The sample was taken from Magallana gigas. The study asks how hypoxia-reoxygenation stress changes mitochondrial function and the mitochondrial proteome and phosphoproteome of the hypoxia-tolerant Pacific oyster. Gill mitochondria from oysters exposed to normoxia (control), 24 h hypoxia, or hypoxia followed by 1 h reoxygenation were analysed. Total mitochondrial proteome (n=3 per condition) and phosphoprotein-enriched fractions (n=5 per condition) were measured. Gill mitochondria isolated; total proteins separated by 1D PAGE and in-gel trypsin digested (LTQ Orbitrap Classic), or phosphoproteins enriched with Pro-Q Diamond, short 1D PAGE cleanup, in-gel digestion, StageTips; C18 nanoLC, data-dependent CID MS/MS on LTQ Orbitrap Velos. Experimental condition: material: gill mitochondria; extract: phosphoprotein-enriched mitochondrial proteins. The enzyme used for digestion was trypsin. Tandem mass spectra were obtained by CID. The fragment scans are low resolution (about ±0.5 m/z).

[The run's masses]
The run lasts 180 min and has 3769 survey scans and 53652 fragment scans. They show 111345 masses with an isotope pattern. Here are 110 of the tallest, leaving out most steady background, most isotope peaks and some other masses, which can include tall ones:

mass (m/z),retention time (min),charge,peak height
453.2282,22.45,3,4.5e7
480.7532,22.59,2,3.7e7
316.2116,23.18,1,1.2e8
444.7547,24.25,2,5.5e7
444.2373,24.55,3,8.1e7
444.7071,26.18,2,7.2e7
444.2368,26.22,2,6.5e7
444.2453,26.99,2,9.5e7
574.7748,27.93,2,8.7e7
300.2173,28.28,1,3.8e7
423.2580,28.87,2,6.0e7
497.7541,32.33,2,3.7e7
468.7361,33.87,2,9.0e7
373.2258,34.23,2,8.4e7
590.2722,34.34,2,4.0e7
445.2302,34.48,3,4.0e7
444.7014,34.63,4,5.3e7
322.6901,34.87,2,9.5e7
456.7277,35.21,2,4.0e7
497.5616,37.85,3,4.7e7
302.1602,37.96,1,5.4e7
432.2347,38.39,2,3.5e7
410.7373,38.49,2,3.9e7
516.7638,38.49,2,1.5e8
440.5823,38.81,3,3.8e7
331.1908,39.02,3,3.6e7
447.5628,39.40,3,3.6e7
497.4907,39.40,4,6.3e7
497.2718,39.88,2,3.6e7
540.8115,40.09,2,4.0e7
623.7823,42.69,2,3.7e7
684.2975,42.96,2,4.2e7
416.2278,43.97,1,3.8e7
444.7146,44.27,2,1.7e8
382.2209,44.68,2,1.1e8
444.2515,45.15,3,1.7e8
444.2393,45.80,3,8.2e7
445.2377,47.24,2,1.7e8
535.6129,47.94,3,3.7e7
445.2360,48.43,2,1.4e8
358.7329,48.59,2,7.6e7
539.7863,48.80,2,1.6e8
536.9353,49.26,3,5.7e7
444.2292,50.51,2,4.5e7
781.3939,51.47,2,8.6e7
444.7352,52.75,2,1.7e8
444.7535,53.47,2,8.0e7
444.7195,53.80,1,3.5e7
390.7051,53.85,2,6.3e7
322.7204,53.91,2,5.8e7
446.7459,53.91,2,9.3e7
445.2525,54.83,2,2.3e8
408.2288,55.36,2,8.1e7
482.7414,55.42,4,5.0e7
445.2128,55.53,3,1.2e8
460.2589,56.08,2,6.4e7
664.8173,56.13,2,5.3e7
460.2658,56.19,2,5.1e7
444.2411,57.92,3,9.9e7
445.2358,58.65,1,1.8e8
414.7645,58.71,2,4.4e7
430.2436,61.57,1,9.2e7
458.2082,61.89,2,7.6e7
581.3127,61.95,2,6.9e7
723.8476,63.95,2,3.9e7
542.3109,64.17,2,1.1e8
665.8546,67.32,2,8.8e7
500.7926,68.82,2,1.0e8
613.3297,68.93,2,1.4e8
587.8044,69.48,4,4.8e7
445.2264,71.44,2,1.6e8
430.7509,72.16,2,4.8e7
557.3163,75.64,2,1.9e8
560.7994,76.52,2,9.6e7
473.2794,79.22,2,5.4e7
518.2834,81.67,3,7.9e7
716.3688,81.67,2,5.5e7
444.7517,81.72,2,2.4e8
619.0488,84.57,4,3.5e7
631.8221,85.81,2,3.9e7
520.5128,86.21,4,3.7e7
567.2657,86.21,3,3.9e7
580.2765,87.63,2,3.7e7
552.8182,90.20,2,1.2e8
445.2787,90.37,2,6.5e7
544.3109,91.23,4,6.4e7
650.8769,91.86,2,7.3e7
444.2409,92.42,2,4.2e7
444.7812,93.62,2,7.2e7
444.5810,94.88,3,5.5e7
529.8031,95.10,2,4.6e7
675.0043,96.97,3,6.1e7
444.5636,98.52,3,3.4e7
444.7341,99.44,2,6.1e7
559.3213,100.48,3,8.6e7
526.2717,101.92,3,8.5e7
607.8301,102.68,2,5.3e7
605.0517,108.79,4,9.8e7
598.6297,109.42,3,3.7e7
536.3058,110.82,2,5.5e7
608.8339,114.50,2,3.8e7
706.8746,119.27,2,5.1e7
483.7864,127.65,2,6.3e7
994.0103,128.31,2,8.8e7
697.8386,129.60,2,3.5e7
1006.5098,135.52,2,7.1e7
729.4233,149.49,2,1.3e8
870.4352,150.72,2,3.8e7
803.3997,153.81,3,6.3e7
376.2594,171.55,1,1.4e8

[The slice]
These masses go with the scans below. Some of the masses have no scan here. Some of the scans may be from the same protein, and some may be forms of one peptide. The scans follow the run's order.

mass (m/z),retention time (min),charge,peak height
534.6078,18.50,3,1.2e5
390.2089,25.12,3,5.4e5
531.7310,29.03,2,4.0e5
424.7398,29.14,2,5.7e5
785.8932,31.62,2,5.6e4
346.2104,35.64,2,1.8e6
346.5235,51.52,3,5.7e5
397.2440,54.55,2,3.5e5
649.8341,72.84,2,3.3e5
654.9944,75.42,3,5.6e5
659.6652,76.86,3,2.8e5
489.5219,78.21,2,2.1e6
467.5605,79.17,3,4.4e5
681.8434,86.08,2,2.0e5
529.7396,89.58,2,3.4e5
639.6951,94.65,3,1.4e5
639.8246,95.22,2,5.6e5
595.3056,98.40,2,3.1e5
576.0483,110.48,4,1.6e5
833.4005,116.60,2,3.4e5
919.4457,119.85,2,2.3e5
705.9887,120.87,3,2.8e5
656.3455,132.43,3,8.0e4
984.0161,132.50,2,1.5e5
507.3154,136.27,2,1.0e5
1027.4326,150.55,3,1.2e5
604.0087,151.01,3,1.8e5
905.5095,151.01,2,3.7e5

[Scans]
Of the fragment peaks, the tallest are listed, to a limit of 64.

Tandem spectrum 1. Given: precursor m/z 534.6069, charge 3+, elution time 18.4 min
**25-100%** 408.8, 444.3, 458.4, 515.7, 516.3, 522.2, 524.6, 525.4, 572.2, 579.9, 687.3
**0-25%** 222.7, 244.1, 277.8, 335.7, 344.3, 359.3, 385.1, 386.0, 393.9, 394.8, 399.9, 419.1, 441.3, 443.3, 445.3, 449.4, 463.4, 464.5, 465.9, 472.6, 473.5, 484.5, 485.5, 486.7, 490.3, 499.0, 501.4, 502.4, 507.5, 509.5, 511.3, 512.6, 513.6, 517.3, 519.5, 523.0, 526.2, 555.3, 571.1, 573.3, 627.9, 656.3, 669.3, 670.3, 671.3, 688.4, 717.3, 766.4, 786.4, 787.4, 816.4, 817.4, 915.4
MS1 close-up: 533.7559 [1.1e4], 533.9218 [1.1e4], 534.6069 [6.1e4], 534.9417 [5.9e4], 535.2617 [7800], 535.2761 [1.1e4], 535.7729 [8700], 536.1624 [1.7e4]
Peptide call: KKEDTDVVDQPTAR, probability 99%
Protein: Basigin (CGI_10013707, K1Q7U7, Magallana gigas)
Peak annotations:
y4²⁺: 222.7
y7²⁺: 393.9
b7-H2O²⁺: 399.9
b7²⁺: 408.8
y8²⁺: 443.3
y4: 444.3
y4 M+1: 445.3
b8-H2O²⁺: 449.4
b8²⁺: 458.4
b9²⁺: 515.7
y5-NH3: 555.3
y5: 572.2
y5 M+1: 573.3
b10²⁺: 579.9
y6-H2O: 669.3
y6: 687.3
y6 M+1: 688.4
b6: 717.3
y7: 786.4
y7 M+1: 787.4
b7: 816.4
b7 M+1: 817.4
b8: 915.4

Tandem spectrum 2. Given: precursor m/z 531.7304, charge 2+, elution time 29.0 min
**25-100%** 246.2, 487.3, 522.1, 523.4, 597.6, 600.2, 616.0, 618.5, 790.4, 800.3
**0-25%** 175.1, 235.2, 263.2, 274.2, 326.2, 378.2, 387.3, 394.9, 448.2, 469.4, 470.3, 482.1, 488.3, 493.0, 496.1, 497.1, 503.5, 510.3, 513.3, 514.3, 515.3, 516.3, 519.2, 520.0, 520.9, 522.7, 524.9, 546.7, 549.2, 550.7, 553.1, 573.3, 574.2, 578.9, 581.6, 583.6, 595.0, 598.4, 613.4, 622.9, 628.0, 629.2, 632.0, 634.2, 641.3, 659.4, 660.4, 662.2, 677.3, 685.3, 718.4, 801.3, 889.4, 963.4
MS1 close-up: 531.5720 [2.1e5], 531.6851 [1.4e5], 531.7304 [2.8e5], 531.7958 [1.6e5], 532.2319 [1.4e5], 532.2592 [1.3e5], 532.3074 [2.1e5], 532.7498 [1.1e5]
Peptide call: VYDYC[Carbamidomethyl]SQK, probability 95%
Protein: Metabotropic glutamate receptor 3 (CGI_10001665, K1RWX7, Magallana gigas)
Peak annotations:
a2: 235.2
b2: 263.2
b3: 378.2
a4: 513.3
y4: 522.1
precursor-H2O²⁺: 522.7
y5: 685.3
y6: 800.3
y6 M+1: 801.3
y7: 963.4

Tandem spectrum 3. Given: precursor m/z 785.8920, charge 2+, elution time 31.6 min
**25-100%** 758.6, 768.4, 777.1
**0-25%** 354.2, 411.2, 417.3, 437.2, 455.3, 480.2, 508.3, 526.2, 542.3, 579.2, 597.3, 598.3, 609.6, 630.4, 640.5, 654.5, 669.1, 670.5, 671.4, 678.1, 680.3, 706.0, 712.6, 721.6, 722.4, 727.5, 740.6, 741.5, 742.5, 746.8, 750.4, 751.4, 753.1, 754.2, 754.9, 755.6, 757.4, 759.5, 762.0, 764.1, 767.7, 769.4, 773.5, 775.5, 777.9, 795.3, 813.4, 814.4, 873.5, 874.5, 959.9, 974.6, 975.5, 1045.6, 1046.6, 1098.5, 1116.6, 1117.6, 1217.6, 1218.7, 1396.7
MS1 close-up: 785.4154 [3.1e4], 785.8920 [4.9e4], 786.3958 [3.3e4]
Peptide call: [Acetyl]-SSHTAATDKNVLER, probability 99%
Protein: Glutamine synthetase (A0A8W8L021, Magallana gigas)
Peak annotations:
b3: 354.2
y3: 417.3
b4: 455.3
b5-H2O: 508.3
b5: 526.2
b6-H2O: 579.2
b6: 597.3
b6 M+1: 598.3
y5: 630.4
y12-H2O²⁺: 669.1
y12²⁺: 678.1
b7-H2O: 680.3
y13²⁺: 721.6
y6-NH3: 741.5
y6: 758.6
y6 M+1: 759.5
precursor-H2O²⁺: 777.1
b8-H2O: 795.3
b8: 813.4
b8 M+1: 814.4
y7: 873.5
y7 M+1: 874.5
y8: 974.6
y8 M+1: 975.5
y9: 1045.6
y9 M+1: 1046.6
y10-H2O: 1098.5
y10: 1116.6
y10 M+1: 1117.6
y11: 1217.6
y11 M+1: 1218.7
b13: 1396.7

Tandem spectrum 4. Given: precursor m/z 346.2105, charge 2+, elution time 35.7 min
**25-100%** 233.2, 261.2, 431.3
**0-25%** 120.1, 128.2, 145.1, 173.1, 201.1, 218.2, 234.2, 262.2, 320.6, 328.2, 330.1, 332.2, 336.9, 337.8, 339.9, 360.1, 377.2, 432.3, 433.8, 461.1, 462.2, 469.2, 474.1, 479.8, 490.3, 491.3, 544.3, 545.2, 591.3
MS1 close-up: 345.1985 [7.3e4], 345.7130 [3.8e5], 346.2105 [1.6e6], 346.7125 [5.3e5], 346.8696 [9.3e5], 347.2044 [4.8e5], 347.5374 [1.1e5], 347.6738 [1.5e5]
Peptide call: FILGGGK, probability 40%
Protein: Uncharacterized protein (A0A8W8P4Q4, Magallana gigas), if the peptide is right
Peak annotations:
a2: 233.2
y3 or b2: 261.2
precursor-H2O²⁺: 336.9
y5: 431.3
y5 M+1: 432.3
y6: 544.3

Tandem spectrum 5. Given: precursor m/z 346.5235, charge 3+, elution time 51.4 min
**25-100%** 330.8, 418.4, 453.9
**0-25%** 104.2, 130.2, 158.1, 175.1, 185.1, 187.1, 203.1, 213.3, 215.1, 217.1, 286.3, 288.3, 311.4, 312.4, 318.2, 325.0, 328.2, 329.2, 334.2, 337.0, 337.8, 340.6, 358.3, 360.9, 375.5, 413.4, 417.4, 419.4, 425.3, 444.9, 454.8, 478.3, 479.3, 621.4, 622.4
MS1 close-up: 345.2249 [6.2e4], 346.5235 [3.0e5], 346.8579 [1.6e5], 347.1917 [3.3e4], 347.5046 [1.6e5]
Peptide call: MADVPVHLR, probability 99%
Protein: PAT complex subunit CCDC47 (A0A8W8MBA8, Magallana gigas)
Peak annotations:
y1: 175.1
b2: 203.1
y3²⁺: 213.3
y5²⁺: 311.4
b3: 318.2
precursor-H2O³⁺: 340.6
y6²⁺: 360.9
y7²⁺: 418.4
y3: 425.3
y8²⁺: 453.9
y5: 621.4
y5 M+1: 622.4

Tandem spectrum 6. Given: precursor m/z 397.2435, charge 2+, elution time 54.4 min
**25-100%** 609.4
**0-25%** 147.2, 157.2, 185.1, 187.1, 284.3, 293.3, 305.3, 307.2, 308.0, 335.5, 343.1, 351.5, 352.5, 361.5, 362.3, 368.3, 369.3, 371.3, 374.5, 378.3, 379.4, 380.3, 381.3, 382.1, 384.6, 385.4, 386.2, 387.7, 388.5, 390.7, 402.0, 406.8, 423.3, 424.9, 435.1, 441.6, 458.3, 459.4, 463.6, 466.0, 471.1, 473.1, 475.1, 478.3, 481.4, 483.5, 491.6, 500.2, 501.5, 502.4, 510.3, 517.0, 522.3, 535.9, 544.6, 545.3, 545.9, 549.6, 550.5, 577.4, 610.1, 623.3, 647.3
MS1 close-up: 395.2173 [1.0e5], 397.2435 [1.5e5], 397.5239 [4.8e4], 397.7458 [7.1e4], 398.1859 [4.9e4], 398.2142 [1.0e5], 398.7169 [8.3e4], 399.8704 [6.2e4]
Peptide call: AIVSYLK, probability 95%
Protein: Metabotropic glutamate receptor 3 (CGI_10001665, K1RWX7, Magallana gigas)
Peak annotations:
y1: 147.2
a2: 157.2
b2: 185.1
b3: 284.3
precursor-H2O²⁺: 388.5
y3: 423.3
y4: 510.3
y5: 609.4

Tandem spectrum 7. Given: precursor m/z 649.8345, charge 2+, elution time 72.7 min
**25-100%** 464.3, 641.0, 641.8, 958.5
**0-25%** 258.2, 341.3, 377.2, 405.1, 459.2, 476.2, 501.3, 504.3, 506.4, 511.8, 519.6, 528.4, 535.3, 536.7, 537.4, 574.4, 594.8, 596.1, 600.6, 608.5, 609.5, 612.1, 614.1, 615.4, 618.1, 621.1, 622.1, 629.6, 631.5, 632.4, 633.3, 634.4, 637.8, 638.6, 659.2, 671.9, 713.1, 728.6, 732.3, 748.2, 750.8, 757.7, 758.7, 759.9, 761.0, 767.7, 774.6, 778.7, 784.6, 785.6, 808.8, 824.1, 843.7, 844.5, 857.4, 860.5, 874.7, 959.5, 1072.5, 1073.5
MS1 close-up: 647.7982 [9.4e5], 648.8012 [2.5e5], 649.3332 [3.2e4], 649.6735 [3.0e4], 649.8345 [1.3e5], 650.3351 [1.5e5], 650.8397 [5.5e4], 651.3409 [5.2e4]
Peptide call: none found

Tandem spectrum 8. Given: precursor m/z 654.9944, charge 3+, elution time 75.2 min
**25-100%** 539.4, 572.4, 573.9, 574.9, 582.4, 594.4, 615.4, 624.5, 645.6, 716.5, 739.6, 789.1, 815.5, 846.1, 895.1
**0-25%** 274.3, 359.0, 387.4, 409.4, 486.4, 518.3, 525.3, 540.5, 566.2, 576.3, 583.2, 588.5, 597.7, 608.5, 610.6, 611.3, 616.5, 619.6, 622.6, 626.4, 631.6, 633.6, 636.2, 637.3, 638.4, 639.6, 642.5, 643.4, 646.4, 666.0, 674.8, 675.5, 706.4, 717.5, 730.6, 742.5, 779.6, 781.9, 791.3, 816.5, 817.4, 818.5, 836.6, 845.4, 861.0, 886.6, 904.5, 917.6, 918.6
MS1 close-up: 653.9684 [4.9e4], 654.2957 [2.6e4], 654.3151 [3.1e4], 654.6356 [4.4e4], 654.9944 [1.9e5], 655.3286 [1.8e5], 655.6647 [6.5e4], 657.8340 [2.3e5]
Peptide call: RPSSNC[Carbamidomethyl]DPYAVTEVIVR, probability 99%
Protein: Glutamine synthetase (A0A8W8L021, Magallana gigas)
Peak annotations:
y2: 274.3
y6²⁺: 359.0
y3: 387.4
b7²⁺: 409.4
y4: 486.4
y9²⁺ or b5-NH3: 525.3
b9²⁺: 539.4
y10²⁺: 573.9
b10²⁺: 574.9
y5: 615.4
y5 M+1: 616.5
b11²⁺: 624.5
y11²⁺: 631.6
b12-H2O²⁺: 666.0
b12²⁺: 674.8
y6: 716.5
y6 M+1: 717.5
b13²⁺: 739.6
b14²⁺: 789.1
y7: 815.5
y7 M+1: 816.5
b7: 817.4
b7 M+1: 818.5
b15-H2O²⁺: 836.6
b15²⁺: 845.4
b16²⁺: 895.1

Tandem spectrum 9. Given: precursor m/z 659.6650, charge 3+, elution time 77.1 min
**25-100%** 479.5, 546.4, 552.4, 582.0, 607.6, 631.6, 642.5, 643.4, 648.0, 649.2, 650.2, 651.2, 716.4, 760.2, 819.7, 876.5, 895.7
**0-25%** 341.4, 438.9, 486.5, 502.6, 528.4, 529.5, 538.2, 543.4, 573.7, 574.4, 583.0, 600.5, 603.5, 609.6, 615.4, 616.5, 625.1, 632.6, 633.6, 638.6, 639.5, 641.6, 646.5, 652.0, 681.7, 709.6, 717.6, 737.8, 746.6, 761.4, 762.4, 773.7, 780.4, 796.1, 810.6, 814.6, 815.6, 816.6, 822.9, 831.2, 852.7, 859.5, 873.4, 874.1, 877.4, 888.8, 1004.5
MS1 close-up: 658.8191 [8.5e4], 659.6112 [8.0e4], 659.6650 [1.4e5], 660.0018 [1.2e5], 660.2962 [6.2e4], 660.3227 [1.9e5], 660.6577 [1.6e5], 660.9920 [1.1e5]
Against scan 8, this peptide measures about 14.01 Da heavier. Shared peaks include scan 8's y4, y5, y6 and y7. Shifted by that mass, divided by the ion's charge: scan 8's b7 to 831.2, b9²⁺ to 546.4, b10²⁺ to 582.0, b12²⁺ to 681.7, b13²⁺ to 746.6.
Peptide call: RPSSNC[Propionamide]DPYAVTEVIVR, probability 55%
Protein: Glutamine synthetase (A0A8W8L021, Magallana gigas), if the peptide is right
Peak annotations:
y4: 486.5
b9²⁺: 546.4
b10²⁺: 582.0
y5: 615.4
y11²⁺ or b11²⁺: 631.6
b12²⁺: 681.7
y6: 716.4
b13²⁺: 746.6
b14²⁺: 796.1
y7: 815.6
b7: 831.2
b15²⁺: 852.7

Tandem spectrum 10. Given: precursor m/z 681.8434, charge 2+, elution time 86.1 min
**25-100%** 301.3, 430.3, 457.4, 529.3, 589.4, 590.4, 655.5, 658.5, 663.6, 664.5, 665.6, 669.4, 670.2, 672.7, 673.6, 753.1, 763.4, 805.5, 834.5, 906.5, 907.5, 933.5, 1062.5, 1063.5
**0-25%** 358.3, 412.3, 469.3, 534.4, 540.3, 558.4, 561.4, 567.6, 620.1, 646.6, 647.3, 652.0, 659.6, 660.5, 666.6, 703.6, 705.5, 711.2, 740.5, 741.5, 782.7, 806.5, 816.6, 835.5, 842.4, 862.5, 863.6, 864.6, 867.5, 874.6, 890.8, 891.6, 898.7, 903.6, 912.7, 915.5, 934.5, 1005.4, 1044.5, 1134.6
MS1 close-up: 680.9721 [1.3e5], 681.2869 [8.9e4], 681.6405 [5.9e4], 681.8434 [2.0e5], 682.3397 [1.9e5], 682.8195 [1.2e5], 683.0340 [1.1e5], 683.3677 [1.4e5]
Peptide call: LDEVTFEVEPGK, probability 99%
Protein: Metabotropic glutamate receptor 3 (CGI_10001665, K1RWX7, Magallana gigas)
Peak annotations:
y3: 301.3
b3: 358.3
y4-H2O: 412.3
y4: 430.3
b4: 457.4
y5: 529.3
b5-H2O: 540.3
b5: 558.4
y6: 658.5
y6 M+1: 659.6
precursor-H2O²⁺: 672.7
b6: 705.5
y7: 805.5
y7 M+1: 806.5
b7: 834.5
b7 M+1: 835.5
y8: 906.5
y8 M+1: 907.5
b8-H2O: 915.5
b8: 933.5
b8 M+1: 934.5
b9: 1062.5
b9 M+1: 1063.5
y10: 1134.6

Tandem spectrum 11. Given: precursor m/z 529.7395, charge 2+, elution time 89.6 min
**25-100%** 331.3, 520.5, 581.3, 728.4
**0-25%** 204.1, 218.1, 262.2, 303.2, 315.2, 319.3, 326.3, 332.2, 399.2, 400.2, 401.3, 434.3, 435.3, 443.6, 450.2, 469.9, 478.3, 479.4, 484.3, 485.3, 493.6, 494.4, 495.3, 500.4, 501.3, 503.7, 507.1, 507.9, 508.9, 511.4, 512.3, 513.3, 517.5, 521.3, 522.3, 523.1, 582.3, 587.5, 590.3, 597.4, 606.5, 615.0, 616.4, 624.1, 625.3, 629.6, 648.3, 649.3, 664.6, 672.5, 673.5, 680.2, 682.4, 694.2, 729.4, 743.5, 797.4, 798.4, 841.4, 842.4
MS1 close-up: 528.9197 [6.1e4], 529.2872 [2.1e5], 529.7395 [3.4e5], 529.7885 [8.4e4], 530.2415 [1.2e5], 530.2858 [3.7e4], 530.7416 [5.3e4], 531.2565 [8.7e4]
Peptide call: C[Carbamidomethyl]GLFFGDSR, probability 99%
Protein: a variant or close relative of Metabotropic glutamate receptor 3 (CGI_10001665, K1RWX7, Magallana gigas)
Peak annotations:
b2: 218.1
y2: 262.2
a3: 303.2
b3: 331.3
y4: 434.3
y4 M+1: 435.3
b4: 478.3
b4 M+1: 479.4
precursor-H2O²⁺: 520.5
y5: 581.3
y5 M+1: 582.3
b5: 625.3
b6: 682.4
y6: 728.4
y6 M+1: 729.4
b7: 797.4
b7 M+1: 798.4
y7: 841.4
y7 M+1: 842.4

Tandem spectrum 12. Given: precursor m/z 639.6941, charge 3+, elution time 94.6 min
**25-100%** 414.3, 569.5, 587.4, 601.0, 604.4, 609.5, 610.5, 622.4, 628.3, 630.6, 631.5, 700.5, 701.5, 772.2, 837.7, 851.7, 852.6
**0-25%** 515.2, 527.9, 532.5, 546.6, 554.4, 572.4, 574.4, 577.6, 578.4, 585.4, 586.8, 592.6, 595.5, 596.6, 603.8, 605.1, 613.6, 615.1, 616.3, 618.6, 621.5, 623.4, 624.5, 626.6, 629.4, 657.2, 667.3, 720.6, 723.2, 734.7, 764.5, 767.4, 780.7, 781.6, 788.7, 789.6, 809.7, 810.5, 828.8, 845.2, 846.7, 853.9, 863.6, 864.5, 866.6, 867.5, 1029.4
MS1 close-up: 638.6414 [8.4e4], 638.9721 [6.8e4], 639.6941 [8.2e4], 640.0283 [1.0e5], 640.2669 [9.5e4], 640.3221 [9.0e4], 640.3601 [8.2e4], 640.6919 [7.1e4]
Peptide call: LSKLE[Methyl]LQNNYLTELPK, probability 70% or LSK[Methyl]LELQNNYLTELPK, probability 20%
The peaks do not settle the modification site.
Protein: Leucine-rich repeat-containing protein 15 (A0A8W8NE73, Magallana gigas)
Peak annotations, taking the likeliest candidate:
b9²⁺: 527.9
y9²⁺: 546.6
b5: 585.4
y5: 587.4
b10²⁺: 609.5
y6: 700.5
y6 M+1: 701.5
b14²⁺: 837.7
y7: 863.6

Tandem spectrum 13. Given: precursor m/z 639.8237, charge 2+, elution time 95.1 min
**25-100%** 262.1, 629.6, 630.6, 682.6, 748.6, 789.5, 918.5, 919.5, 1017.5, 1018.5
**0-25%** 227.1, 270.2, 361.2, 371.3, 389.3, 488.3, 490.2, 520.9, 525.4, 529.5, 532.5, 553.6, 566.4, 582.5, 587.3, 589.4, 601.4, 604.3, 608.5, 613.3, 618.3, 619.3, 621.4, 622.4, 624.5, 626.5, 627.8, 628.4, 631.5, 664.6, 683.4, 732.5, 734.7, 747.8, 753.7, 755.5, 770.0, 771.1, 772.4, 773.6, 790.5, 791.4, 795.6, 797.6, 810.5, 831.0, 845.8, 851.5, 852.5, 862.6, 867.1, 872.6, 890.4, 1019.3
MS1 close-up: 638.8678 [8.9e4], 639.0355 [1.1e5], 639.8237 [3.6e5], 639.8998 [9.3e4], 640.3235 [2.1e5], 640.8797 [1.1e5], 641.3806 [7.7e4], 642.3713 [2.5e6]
Peptide call: TC[Carbamidomethyl]VEGMLVELK, probability 99%
Protein: PAT complex subunit CCDC47 (A0A8W8MBA8, Magallana gigas)
Peak annotations:
b2: 262.1
b3: 361.2
y3: 389.3
y4: 488.3
b4: 490.2
y10²⁺: 589.4
y5: 601.4
precursor-H2O²⁺: 630.6
y6: 732.5
y7: 789.5
y7 M+1: 790.5
b8: 890.4
y8: 918.5
y8 M+1: 919.5
y9: 1017.5
y9 M+1: 1018.5

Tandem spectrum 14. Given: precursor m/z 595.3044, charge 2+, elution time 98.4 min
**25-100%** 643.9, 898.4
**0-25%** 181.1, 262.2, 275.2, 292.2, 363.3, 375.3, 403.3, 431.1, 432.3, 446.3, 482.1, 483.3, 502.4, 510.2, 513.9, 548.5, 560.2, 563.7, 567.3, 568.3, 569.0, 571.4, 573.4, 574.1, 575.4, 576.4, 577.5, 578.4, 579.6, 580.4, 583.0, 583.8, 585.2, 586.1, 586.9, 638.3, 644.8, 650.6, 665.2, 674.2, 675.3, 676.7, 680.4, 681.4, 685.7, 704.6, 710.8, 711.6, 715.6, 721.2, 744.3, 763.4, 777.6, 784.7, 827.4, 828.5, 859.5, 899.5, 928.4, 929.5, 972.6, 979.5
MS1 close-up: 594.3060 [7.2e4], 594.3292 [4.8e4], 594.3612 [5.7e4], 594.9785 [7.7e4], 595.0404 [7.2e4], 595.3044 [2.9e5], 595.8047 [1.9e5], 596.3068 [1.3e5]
Peptide call: YQAFSFALSR, probability 99%
Protein: Metabotropic glutamate receptor 3 (CGI_10001665, K1RWX7, Magallana gigas)
Peak annotations:
y2: 262.2
b2-NH3: 275.2
b2: 292.2
b3: 363.3
y3: 375.3
y4: 446.3
b4: 510.2
y5-H2O: 575.4
precursor-H2O²⁺: 586.1
y6: 680.4
y6 M+1: 681.4
b6: 744.3
y7: 827.4
y7 M+1: 828.5
y8: 898.4
y8 M+1: 899.5
b8: 928.4

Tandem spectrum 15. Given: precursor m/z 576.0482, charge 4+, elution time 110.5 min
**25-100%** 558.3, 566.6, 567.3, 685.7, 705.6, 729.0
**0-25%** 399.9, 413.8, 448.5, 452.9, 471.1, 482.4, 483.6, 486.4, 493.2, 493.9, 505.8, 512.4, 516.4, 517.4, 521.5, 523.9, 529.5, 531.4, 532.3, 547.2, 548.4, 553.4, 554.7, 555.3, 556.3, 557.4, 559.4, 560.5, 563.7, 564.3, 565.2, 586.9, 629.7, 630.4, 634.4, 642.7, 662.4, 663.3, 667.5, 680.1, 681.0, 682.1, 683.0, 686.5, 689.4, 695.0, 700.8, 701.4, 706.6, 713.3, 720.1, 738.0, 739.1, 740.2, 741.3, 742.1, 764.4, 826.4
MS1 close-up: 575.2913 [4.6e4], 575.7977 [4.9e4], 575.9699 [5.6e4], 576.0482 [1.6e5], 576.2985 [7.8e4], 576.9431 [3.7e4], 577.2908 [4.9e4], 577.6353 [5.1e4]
Peptide call: YGHELLINTLLENGSDPMKR at M+1, probability 75%
Protein: Serine/threonine-protein phosphatase 6 regulatory ankyrin repeat subunit A (CGI_10012572, K1QNR3, Magallana gigas), if the peptide is right
Peak annotations:
y4: 531.4
y11²⁺: 630.4
b11²⁺: 634.4
y12²⁺: 681.0
b6: 713.3
y13-H2O²⁺: 729.0
y13²⁺: 738.0
b7: 826.4

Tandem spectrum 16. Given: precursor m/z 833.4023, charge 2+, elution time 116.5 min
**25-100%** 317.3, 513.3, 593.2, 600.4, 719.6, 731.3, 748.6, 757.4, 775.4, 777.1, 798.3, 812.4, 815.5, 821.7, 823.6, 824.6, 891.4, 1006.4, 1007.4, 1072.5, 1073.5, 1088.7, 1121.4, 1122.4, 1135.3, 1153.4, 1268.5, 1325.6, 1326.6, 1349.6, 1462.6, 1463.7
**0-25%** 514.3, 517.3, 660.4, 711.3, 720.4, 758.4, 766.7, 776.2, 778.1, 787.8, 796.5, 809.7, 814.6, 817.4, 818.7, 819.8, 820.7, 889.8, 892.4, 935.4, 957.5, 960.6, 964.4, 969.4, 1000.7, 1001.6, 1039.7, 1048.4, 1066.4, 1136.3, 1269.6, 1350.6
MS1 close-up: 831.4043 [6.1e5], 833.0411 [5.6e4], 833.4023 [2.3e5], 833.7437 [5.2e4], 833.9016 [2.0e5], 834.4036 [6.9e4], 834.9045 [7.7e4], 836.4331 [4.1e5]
Peptide call: LGGLGFDDC[Carbamidomethyl]MSPVLGK, probability 99%
Protein: Metabotropic glutamate receptor 3 (CGI_10001665, K1RWX7, Magallana gigas)
Peak annotations:
y3: 317.3
y5: 513.3
y5 M+1: 514.3
a6: 517.3
y6: 600.4
b7: 660.4
y13²⁺: 719.6
y7: 731.3
y14²⁺: 748.6
b8: 775.4
b8 M+1: 776.2
y15²⁺: 777.1
y8: 891.4
y8 M+1: 892.4
b9: 935.4
y9: 1006.4
y9 M+1: 1007.4
b10-H2O: 1048.4
b10: 1066.4
y10: 1121.4
y10 M+1: 1122.4
b11: 1153.4
y11: 1268.5
y11 M+1: 1269.6
y12: 1325.6
y12 M+1: 1326.6
b13: 1349.6
b13 M+1: 1350.6
b14: 1462.6
b14 M+1: 1463.7

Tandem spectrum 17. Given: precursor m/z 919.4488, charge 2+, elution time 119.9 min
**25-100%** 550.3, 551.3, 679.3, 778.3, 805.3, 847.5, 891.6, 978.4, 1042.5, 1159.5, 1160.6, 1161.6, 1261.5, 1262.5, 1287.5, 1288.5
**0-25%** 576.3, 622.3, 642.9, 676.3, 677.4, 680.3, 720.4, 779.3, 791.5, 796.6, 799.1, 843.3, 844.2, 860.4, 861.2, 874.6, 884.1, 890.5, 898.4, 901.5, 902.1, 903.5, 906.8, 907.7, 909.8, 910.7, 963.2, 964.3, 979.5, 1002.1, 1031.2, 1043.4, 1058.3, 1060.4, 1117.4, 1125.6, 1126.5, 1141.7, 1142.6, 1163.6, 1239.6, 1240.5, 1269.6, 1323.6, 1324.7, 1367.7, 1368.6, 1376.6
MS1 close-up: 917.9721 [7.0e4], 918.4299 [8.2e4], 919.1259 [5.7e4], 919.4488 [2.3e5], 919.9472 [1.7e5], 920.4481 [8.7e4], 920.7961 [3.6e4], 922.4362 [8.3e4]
Peptide call: DILEQNFSIVGDDGTSK, probability 90%
Protein: PAT complex subunit CCDC47 (A0A8W8MBA8, Magallana gigas)
Peak annotations:
y6: 622.3
y7: 679.3
y7 M+1: 680.3
y8: 778.3
y8 M+1: 779.3
y15²⁺: 805.3
b7-NH3: 843.3
b7: 860.4
y9: 891.6
precursor-H2O²⁺: 910.7
y10: 978.4
y10 M+1: 979.5
y11: 1125.6
y11 M+1: 1126.5
b10-NH3: 1142.6
b10: 1159.5
y12: 1239.6
y12 M+1: 1240.5
y13: 1367.7
y13 M+1: 1368.6

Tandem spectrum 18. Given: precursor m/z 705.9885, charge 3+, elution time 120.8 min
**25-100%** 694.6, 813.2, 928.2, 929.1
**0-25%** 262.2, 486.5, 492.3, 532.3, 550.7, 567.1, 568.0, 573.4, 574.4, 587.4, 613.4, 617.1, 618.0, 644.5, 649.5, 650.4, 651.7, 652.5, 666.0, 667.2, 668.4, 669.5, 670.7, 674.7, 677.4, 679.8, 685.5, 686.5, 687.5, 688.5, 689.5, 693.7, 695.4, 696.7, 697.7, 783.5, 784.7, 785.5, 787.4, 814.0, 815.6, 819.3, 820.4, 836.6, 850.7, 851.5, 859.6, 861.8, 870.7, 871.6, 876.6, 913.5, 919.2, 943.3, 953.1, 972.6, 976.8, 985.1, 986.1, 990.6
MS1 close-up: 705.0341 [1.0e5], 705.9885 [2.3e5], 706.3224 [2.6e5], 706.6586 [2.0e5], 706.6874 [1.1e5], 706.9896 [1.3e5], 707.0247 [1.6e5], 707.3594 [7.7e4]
Peptide call: FNDDGYGDVGYNILNFHR, probability 99%
Protein: Metabotropic glutamate receptor 3 (CGI_10001665, K1RWX7, Magallana gigas)
Peak annotations:
b2: 262.2
y4: 573.4
y4 M+1: 574.4
y10²⁺: 617.1
y5: 686.5
y13²⁺: 784.7
y14²⁺: 813.2
y15²⁺: 870.7
y7: 913.5
y16²⁺: 928.2
y17²⁺: 985.1

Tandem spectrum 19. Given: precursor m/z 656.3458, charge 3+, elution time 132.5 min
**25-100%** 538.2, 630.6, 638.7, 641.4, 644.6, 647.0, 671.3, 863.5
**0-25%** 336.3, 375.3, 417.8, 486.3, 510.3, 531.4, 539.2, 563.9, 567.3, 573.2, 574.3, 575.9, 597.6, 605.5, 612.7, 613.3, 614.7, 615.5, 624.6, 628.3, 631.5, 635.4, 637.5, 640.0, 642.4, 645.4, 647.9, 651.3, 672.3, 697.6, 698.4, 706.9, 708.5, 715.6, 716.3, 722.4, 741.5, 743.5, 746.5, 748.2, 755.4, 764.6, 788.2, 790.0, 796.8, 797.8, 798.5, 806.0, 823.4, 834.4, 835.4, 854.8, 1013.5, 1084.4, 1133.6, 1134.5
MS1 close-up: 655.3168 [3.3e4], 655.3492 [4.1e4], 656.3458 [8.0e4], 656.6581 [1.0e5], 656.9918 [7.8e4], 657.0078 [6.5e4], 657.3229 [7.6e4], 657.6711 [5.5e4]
Peptide call: ASTILSGLYAGVYPLDNGR, probability 99%
Protein: Metabotropic glutamate receptor 3 (CGI_10001665, K1RWX7, Magallana gigas)
Peak annotations:
y6²⁺: 336.3
y7²⁺: 417.8
b5: 486.3
y10²⁺: 531.4
b12²⁺: 567.3
b6: 573.2
y11²⁺: 612.7
b7: 630.6
b7 M+1: 631.5
b13-H2O²⁺: 640.0
y6: 671.3
y6 M+1: 672.3
b14²⁺ or y13²⁺: 697.6
y14²⁺: 741.5
b8: 743.5
y15²⁺: 797.8
y7: 834.4
y7 M+1: 835.4
b12: 1133.6
b12 M+1: 1134.5

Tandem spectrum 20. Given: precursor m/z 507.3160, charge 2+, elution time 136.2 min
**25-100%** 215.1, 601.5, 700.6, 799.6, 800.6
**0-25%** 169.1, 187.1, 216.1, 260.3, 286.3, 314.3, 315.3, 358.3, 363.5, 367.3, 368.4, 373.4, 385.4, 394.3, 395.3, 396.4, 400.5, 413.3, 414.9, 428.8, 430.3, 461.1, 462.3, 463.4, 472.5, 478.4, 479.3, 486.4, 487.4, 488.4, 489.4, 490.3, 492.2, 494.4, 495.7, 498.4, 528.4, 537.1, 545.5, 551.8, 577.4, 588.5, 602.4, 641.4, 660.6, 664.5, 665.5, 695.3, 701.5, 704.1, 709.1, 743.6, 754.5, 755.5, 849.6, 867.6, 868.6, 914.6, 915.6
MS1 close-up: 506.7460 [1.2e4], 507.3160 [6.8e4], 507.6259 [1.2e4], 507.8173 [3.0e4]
Peptide call: VDVVDLLLK, probability 99%
Protein: Serine/threonine-protein phosphatase 6 regulatory ankyrin repeat subunit A (CGI_10012572, K1QNR3, Magallana gigas)
Peak annotations:
a2: 187.1
b2: 215.1
y2: 260.3
a3: 286.3
b3: 314.3
y3: 373.4
a4: 385.4
b4-H2O: 395.3
b4-H2O M+1: 396.4
y7²⁺: 400.5
b4: 413.3
y4: 486.4
y4 M+1: 487.4
precursor-H2O²⁺: 498.4
b5: 528.4
y5: 601.5
y5 M+1: 602.4
b6: 641.4
y6: 700.6
y6 M+1: 701.5
b7: 754.5
b7 M+1: 755.5
y7: 799.6
y7 M+1: 800.6
b8: 867.6
b8 M+1: 868.6
y8: 914.6
y8 M+1: 915.6

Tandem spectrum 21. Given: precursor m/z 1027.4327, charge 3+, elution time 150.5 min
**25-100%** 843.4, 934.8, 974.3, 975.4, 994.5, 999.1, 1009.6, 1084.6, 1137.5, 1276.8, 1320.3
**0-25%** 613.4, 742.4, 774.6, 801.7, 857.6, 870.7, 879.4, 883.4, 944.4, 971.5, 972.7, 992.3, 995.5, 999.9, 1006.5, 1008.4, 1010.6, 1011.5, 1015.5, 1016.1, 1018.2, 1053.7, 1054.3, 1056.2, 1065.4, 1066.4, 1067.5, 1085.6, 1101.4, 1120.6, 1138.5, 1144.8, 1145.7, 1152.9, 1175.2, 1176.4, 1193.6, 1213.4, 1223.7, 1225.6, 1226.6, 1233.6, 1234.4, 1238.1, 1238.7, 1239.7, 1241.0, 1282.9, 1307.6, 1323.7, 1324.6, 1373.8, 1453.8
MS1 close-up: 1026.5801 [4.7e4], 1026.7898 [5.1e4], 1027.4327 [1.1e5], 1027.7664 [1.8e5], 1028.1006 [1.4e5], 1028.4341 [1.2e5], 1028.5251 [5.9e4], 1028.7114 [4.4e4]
Peptide call: IDVNSPSQENPWFQDWYMTEYDC[Carbamidomethyl]R, probability 99%
Protein: Metabotropic glutamate receptor 3 (CGI_10001665, K1RWX7, Magallana gigas)
Peak annotations:
y4: 613.4
y5: 742.4
y6: 843.4
y12²⁺: 857.6
b15²⁺: 879.4
y7: 974.3
y7 M+1: 975.4
y14²⁺: 999.1
b17²⁺: 1054.3
y15²⁺: 1056.2
b10-NH3: 1067.5
b10: 1084.6
b10 M+1: 1085.6
y8: 1137.5
y8 M+1: 1138.5
y19²⁺: 1276.8
y20²⁺: 1320.3
y9: 1323.7
y9 M+1: 1324.6
b22²⁺: 1373.8
b23²⁺: 1453.8

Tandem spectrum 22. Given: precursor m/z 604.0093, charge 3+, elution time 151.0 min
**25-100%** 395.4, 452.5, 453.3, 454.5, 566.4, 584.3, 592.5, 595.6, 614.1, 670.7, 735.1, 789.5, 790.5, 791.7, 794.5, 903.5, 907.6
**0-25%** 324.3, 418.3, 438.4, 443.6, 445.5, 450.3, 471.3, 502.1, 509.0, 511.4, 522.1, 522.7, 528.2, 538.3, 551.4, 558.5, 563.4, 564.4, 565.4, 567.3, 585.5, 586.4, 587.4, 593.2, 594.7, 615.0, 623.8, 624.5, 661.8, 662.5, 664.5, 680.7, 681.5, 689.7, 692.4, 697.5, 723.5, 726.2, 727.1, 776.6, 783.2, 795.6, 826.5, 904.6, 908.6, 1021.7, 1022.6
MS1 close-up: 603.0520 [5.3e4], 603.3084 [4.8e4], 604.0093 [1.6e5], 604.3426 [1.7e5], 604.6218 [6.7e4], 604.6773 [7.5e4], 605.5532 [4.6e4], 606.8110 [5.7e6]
Peptide call: EVIELPLINPELFQR, probability 99%
Protein: AAA+ ATPase domain-containing protein (A0A8W8IDQ0, Magallana gigas)
Peak annotations:
b3-H2O: 324.3
y6²⁺: 395.4
b8-H2O²⁺: 445.5
y3: 450.3
y7²⁺: 452.5
b8²⁺: 454.5
b4: 471.3
y8²⁺: 509.0
b9²⁺: 511.4
y4: 563.4
y4 M+1: 564.4
y9²⁺: 565.4
b5-H2O: 566.4
b5-H2O M+1: 567.3
b5: 584.3
y10²⁺: 614.1
b11²⁺: 624.5
y11²⁺: 670.7
y5: 692.4
y12²⁺: 735.1
b7-H2O: 776.6
y6: 789.5
y6 M+1: 790.5
b7: 794.5
b7 M+1: 795.6
y7: 903.5
y7 M+1: 904.6
b8: 907.6
b8 M+1: 908.6
b9: 1021.7
b9 M+1: 1022.6

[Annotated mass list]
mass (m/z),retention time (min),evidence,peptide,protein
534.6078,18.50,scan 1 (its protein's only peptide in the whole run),KKEDTDVVDQPTAR,Basigin (K1Q7U7) (rests on one peptide)
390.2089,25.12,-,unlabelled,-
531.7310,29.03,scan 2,VYDYC[Carbamidomethyl]SQK,Metabotropic glutamate receptor 3 (K1RWX7)
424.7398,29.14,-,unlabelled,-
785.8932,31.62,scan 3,[Acetyl]-SSHTAATDKNVLER,Glutamine synthetase (A0A8W8L021)
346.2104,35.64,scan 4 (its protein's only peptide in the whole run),FILGGGK (only a guess),"Uncharacterized protein (A0A8W8P4Q4), if the peptide is right (rests on one peptide)"
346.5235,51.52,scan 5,MADVPVHLR,PAT complex subunit CCDC47 (A0A8W8MBA8)
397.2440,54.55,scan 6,AIVSYLK,Metabotropic glutamate receptor 3 (K1RWX7)
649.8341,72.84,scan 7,unlabelled,-
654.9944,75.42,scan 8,RPSSNC[Carbamidomethyl]DPYAVTEVIVR,Glutamine synthetase (A0A8W8L021)
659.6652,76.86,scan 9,RPSSNC[Propionamide]DPYAVTEVIVR (uncertain),"Glutamine synthetase (A0A8W8L021), if the peptide is right"
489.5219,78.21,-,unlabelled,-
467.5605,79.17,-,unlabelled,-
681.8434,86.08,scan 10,LDEVTFEVEPGK,Metabotropic glutamate receptor 3 (K1RWX7)
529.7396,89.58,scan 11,C[Carbamidomethyl]GLFFGDSR,a variant or close relative of Metabotropic glutamate receptor 3 (K1RWX7)
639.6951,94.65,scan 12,LSKLE[Methyl]LQNNYLTELPK (site uncertain),Leucine-rich repeat-containing protein 15 (A0A8W8NE73)
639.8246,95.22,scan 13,TC[Carbamidomethyl]VEGMLVELK,PAT complex subunit CCDC47 (A0A8W8MBA8)
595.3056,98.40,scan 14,YQAFSFALSR,Metabotropic glutamate receptor 3 (K1RWX7)
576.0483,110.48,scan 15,YGHELLINTLLENGSDPMKR at M+1 (uncertain),"Serine/threonine-protein phosphatase 6 regulatory ankyrin repeat subunit A (K1QNR3), if the peptide is right"
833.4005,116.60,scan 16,LGGLGFDDC[Carbamidomethyl]MSPVLGK,Metabotropic glutamate receptor 3 (K1RWX7)
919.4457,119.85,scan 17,DILEQNFSIVGDDGTSK,PAT complex subunit CCDC47 (A0A8W8MBA8)
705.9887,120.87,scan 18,FNDDGYGDVGYNILNFHR,Metabotropic glutamate receptor 3 (K1RWX7)
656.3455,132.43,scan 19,ASTILSGLYAGVYPLDNGR,Metabotropic glutamate receptor 3 (K1RWX7)
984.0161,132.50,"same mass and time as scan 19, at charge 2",ASTILSGLYAGVYPLDNGR,Metabotropic glutamate receptor 3 (K1RWX7)
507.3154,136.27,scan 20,VDVVDLLLK,Serine/threonine-protein phosphatase 6 regulatory ankyrin repeat subunit A (K1QNR3)
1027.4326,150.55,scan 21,IDVNSPSQENPWFQDWYMTEYDC[Carbamidomethyl]R,Metabotropic glutamate receptor 3 (K1RWX7)
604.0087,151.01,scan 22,EVIELPLINPELFQR,AAA+ ATPase domain-containing protein (A0A8W8IDQ0)
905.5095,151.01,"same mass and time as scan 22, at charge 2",EVIELPLINPELFQR,AAA+ ATPase domain-containing protein (A0A8W8IDQ0)

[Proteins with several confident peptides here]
- Scans 2, 6, 10, 11, 14, 16, 18, 19 and 21: 9 peptides of Metabotropic glutamate receptor 3 (CGI_10001665, K1RWX7, Magallana gigas) or of its close relatives.
- Scans 3 and 8: 2 peptides of Glutamine synthetase (A0A8W8L021, Magallana gigas). These scans cover residues 2-15 and 340-356 of its 361 residues. Scan 9 may belong here too.
- Scans 5, 13 and 17: 3 peptides of PAT complex subunit CCDC47 (A0A8W8MBA8, Magallana gigas). These scans cover residues 154-162, 205-221 and 244-254 of its 508 residues.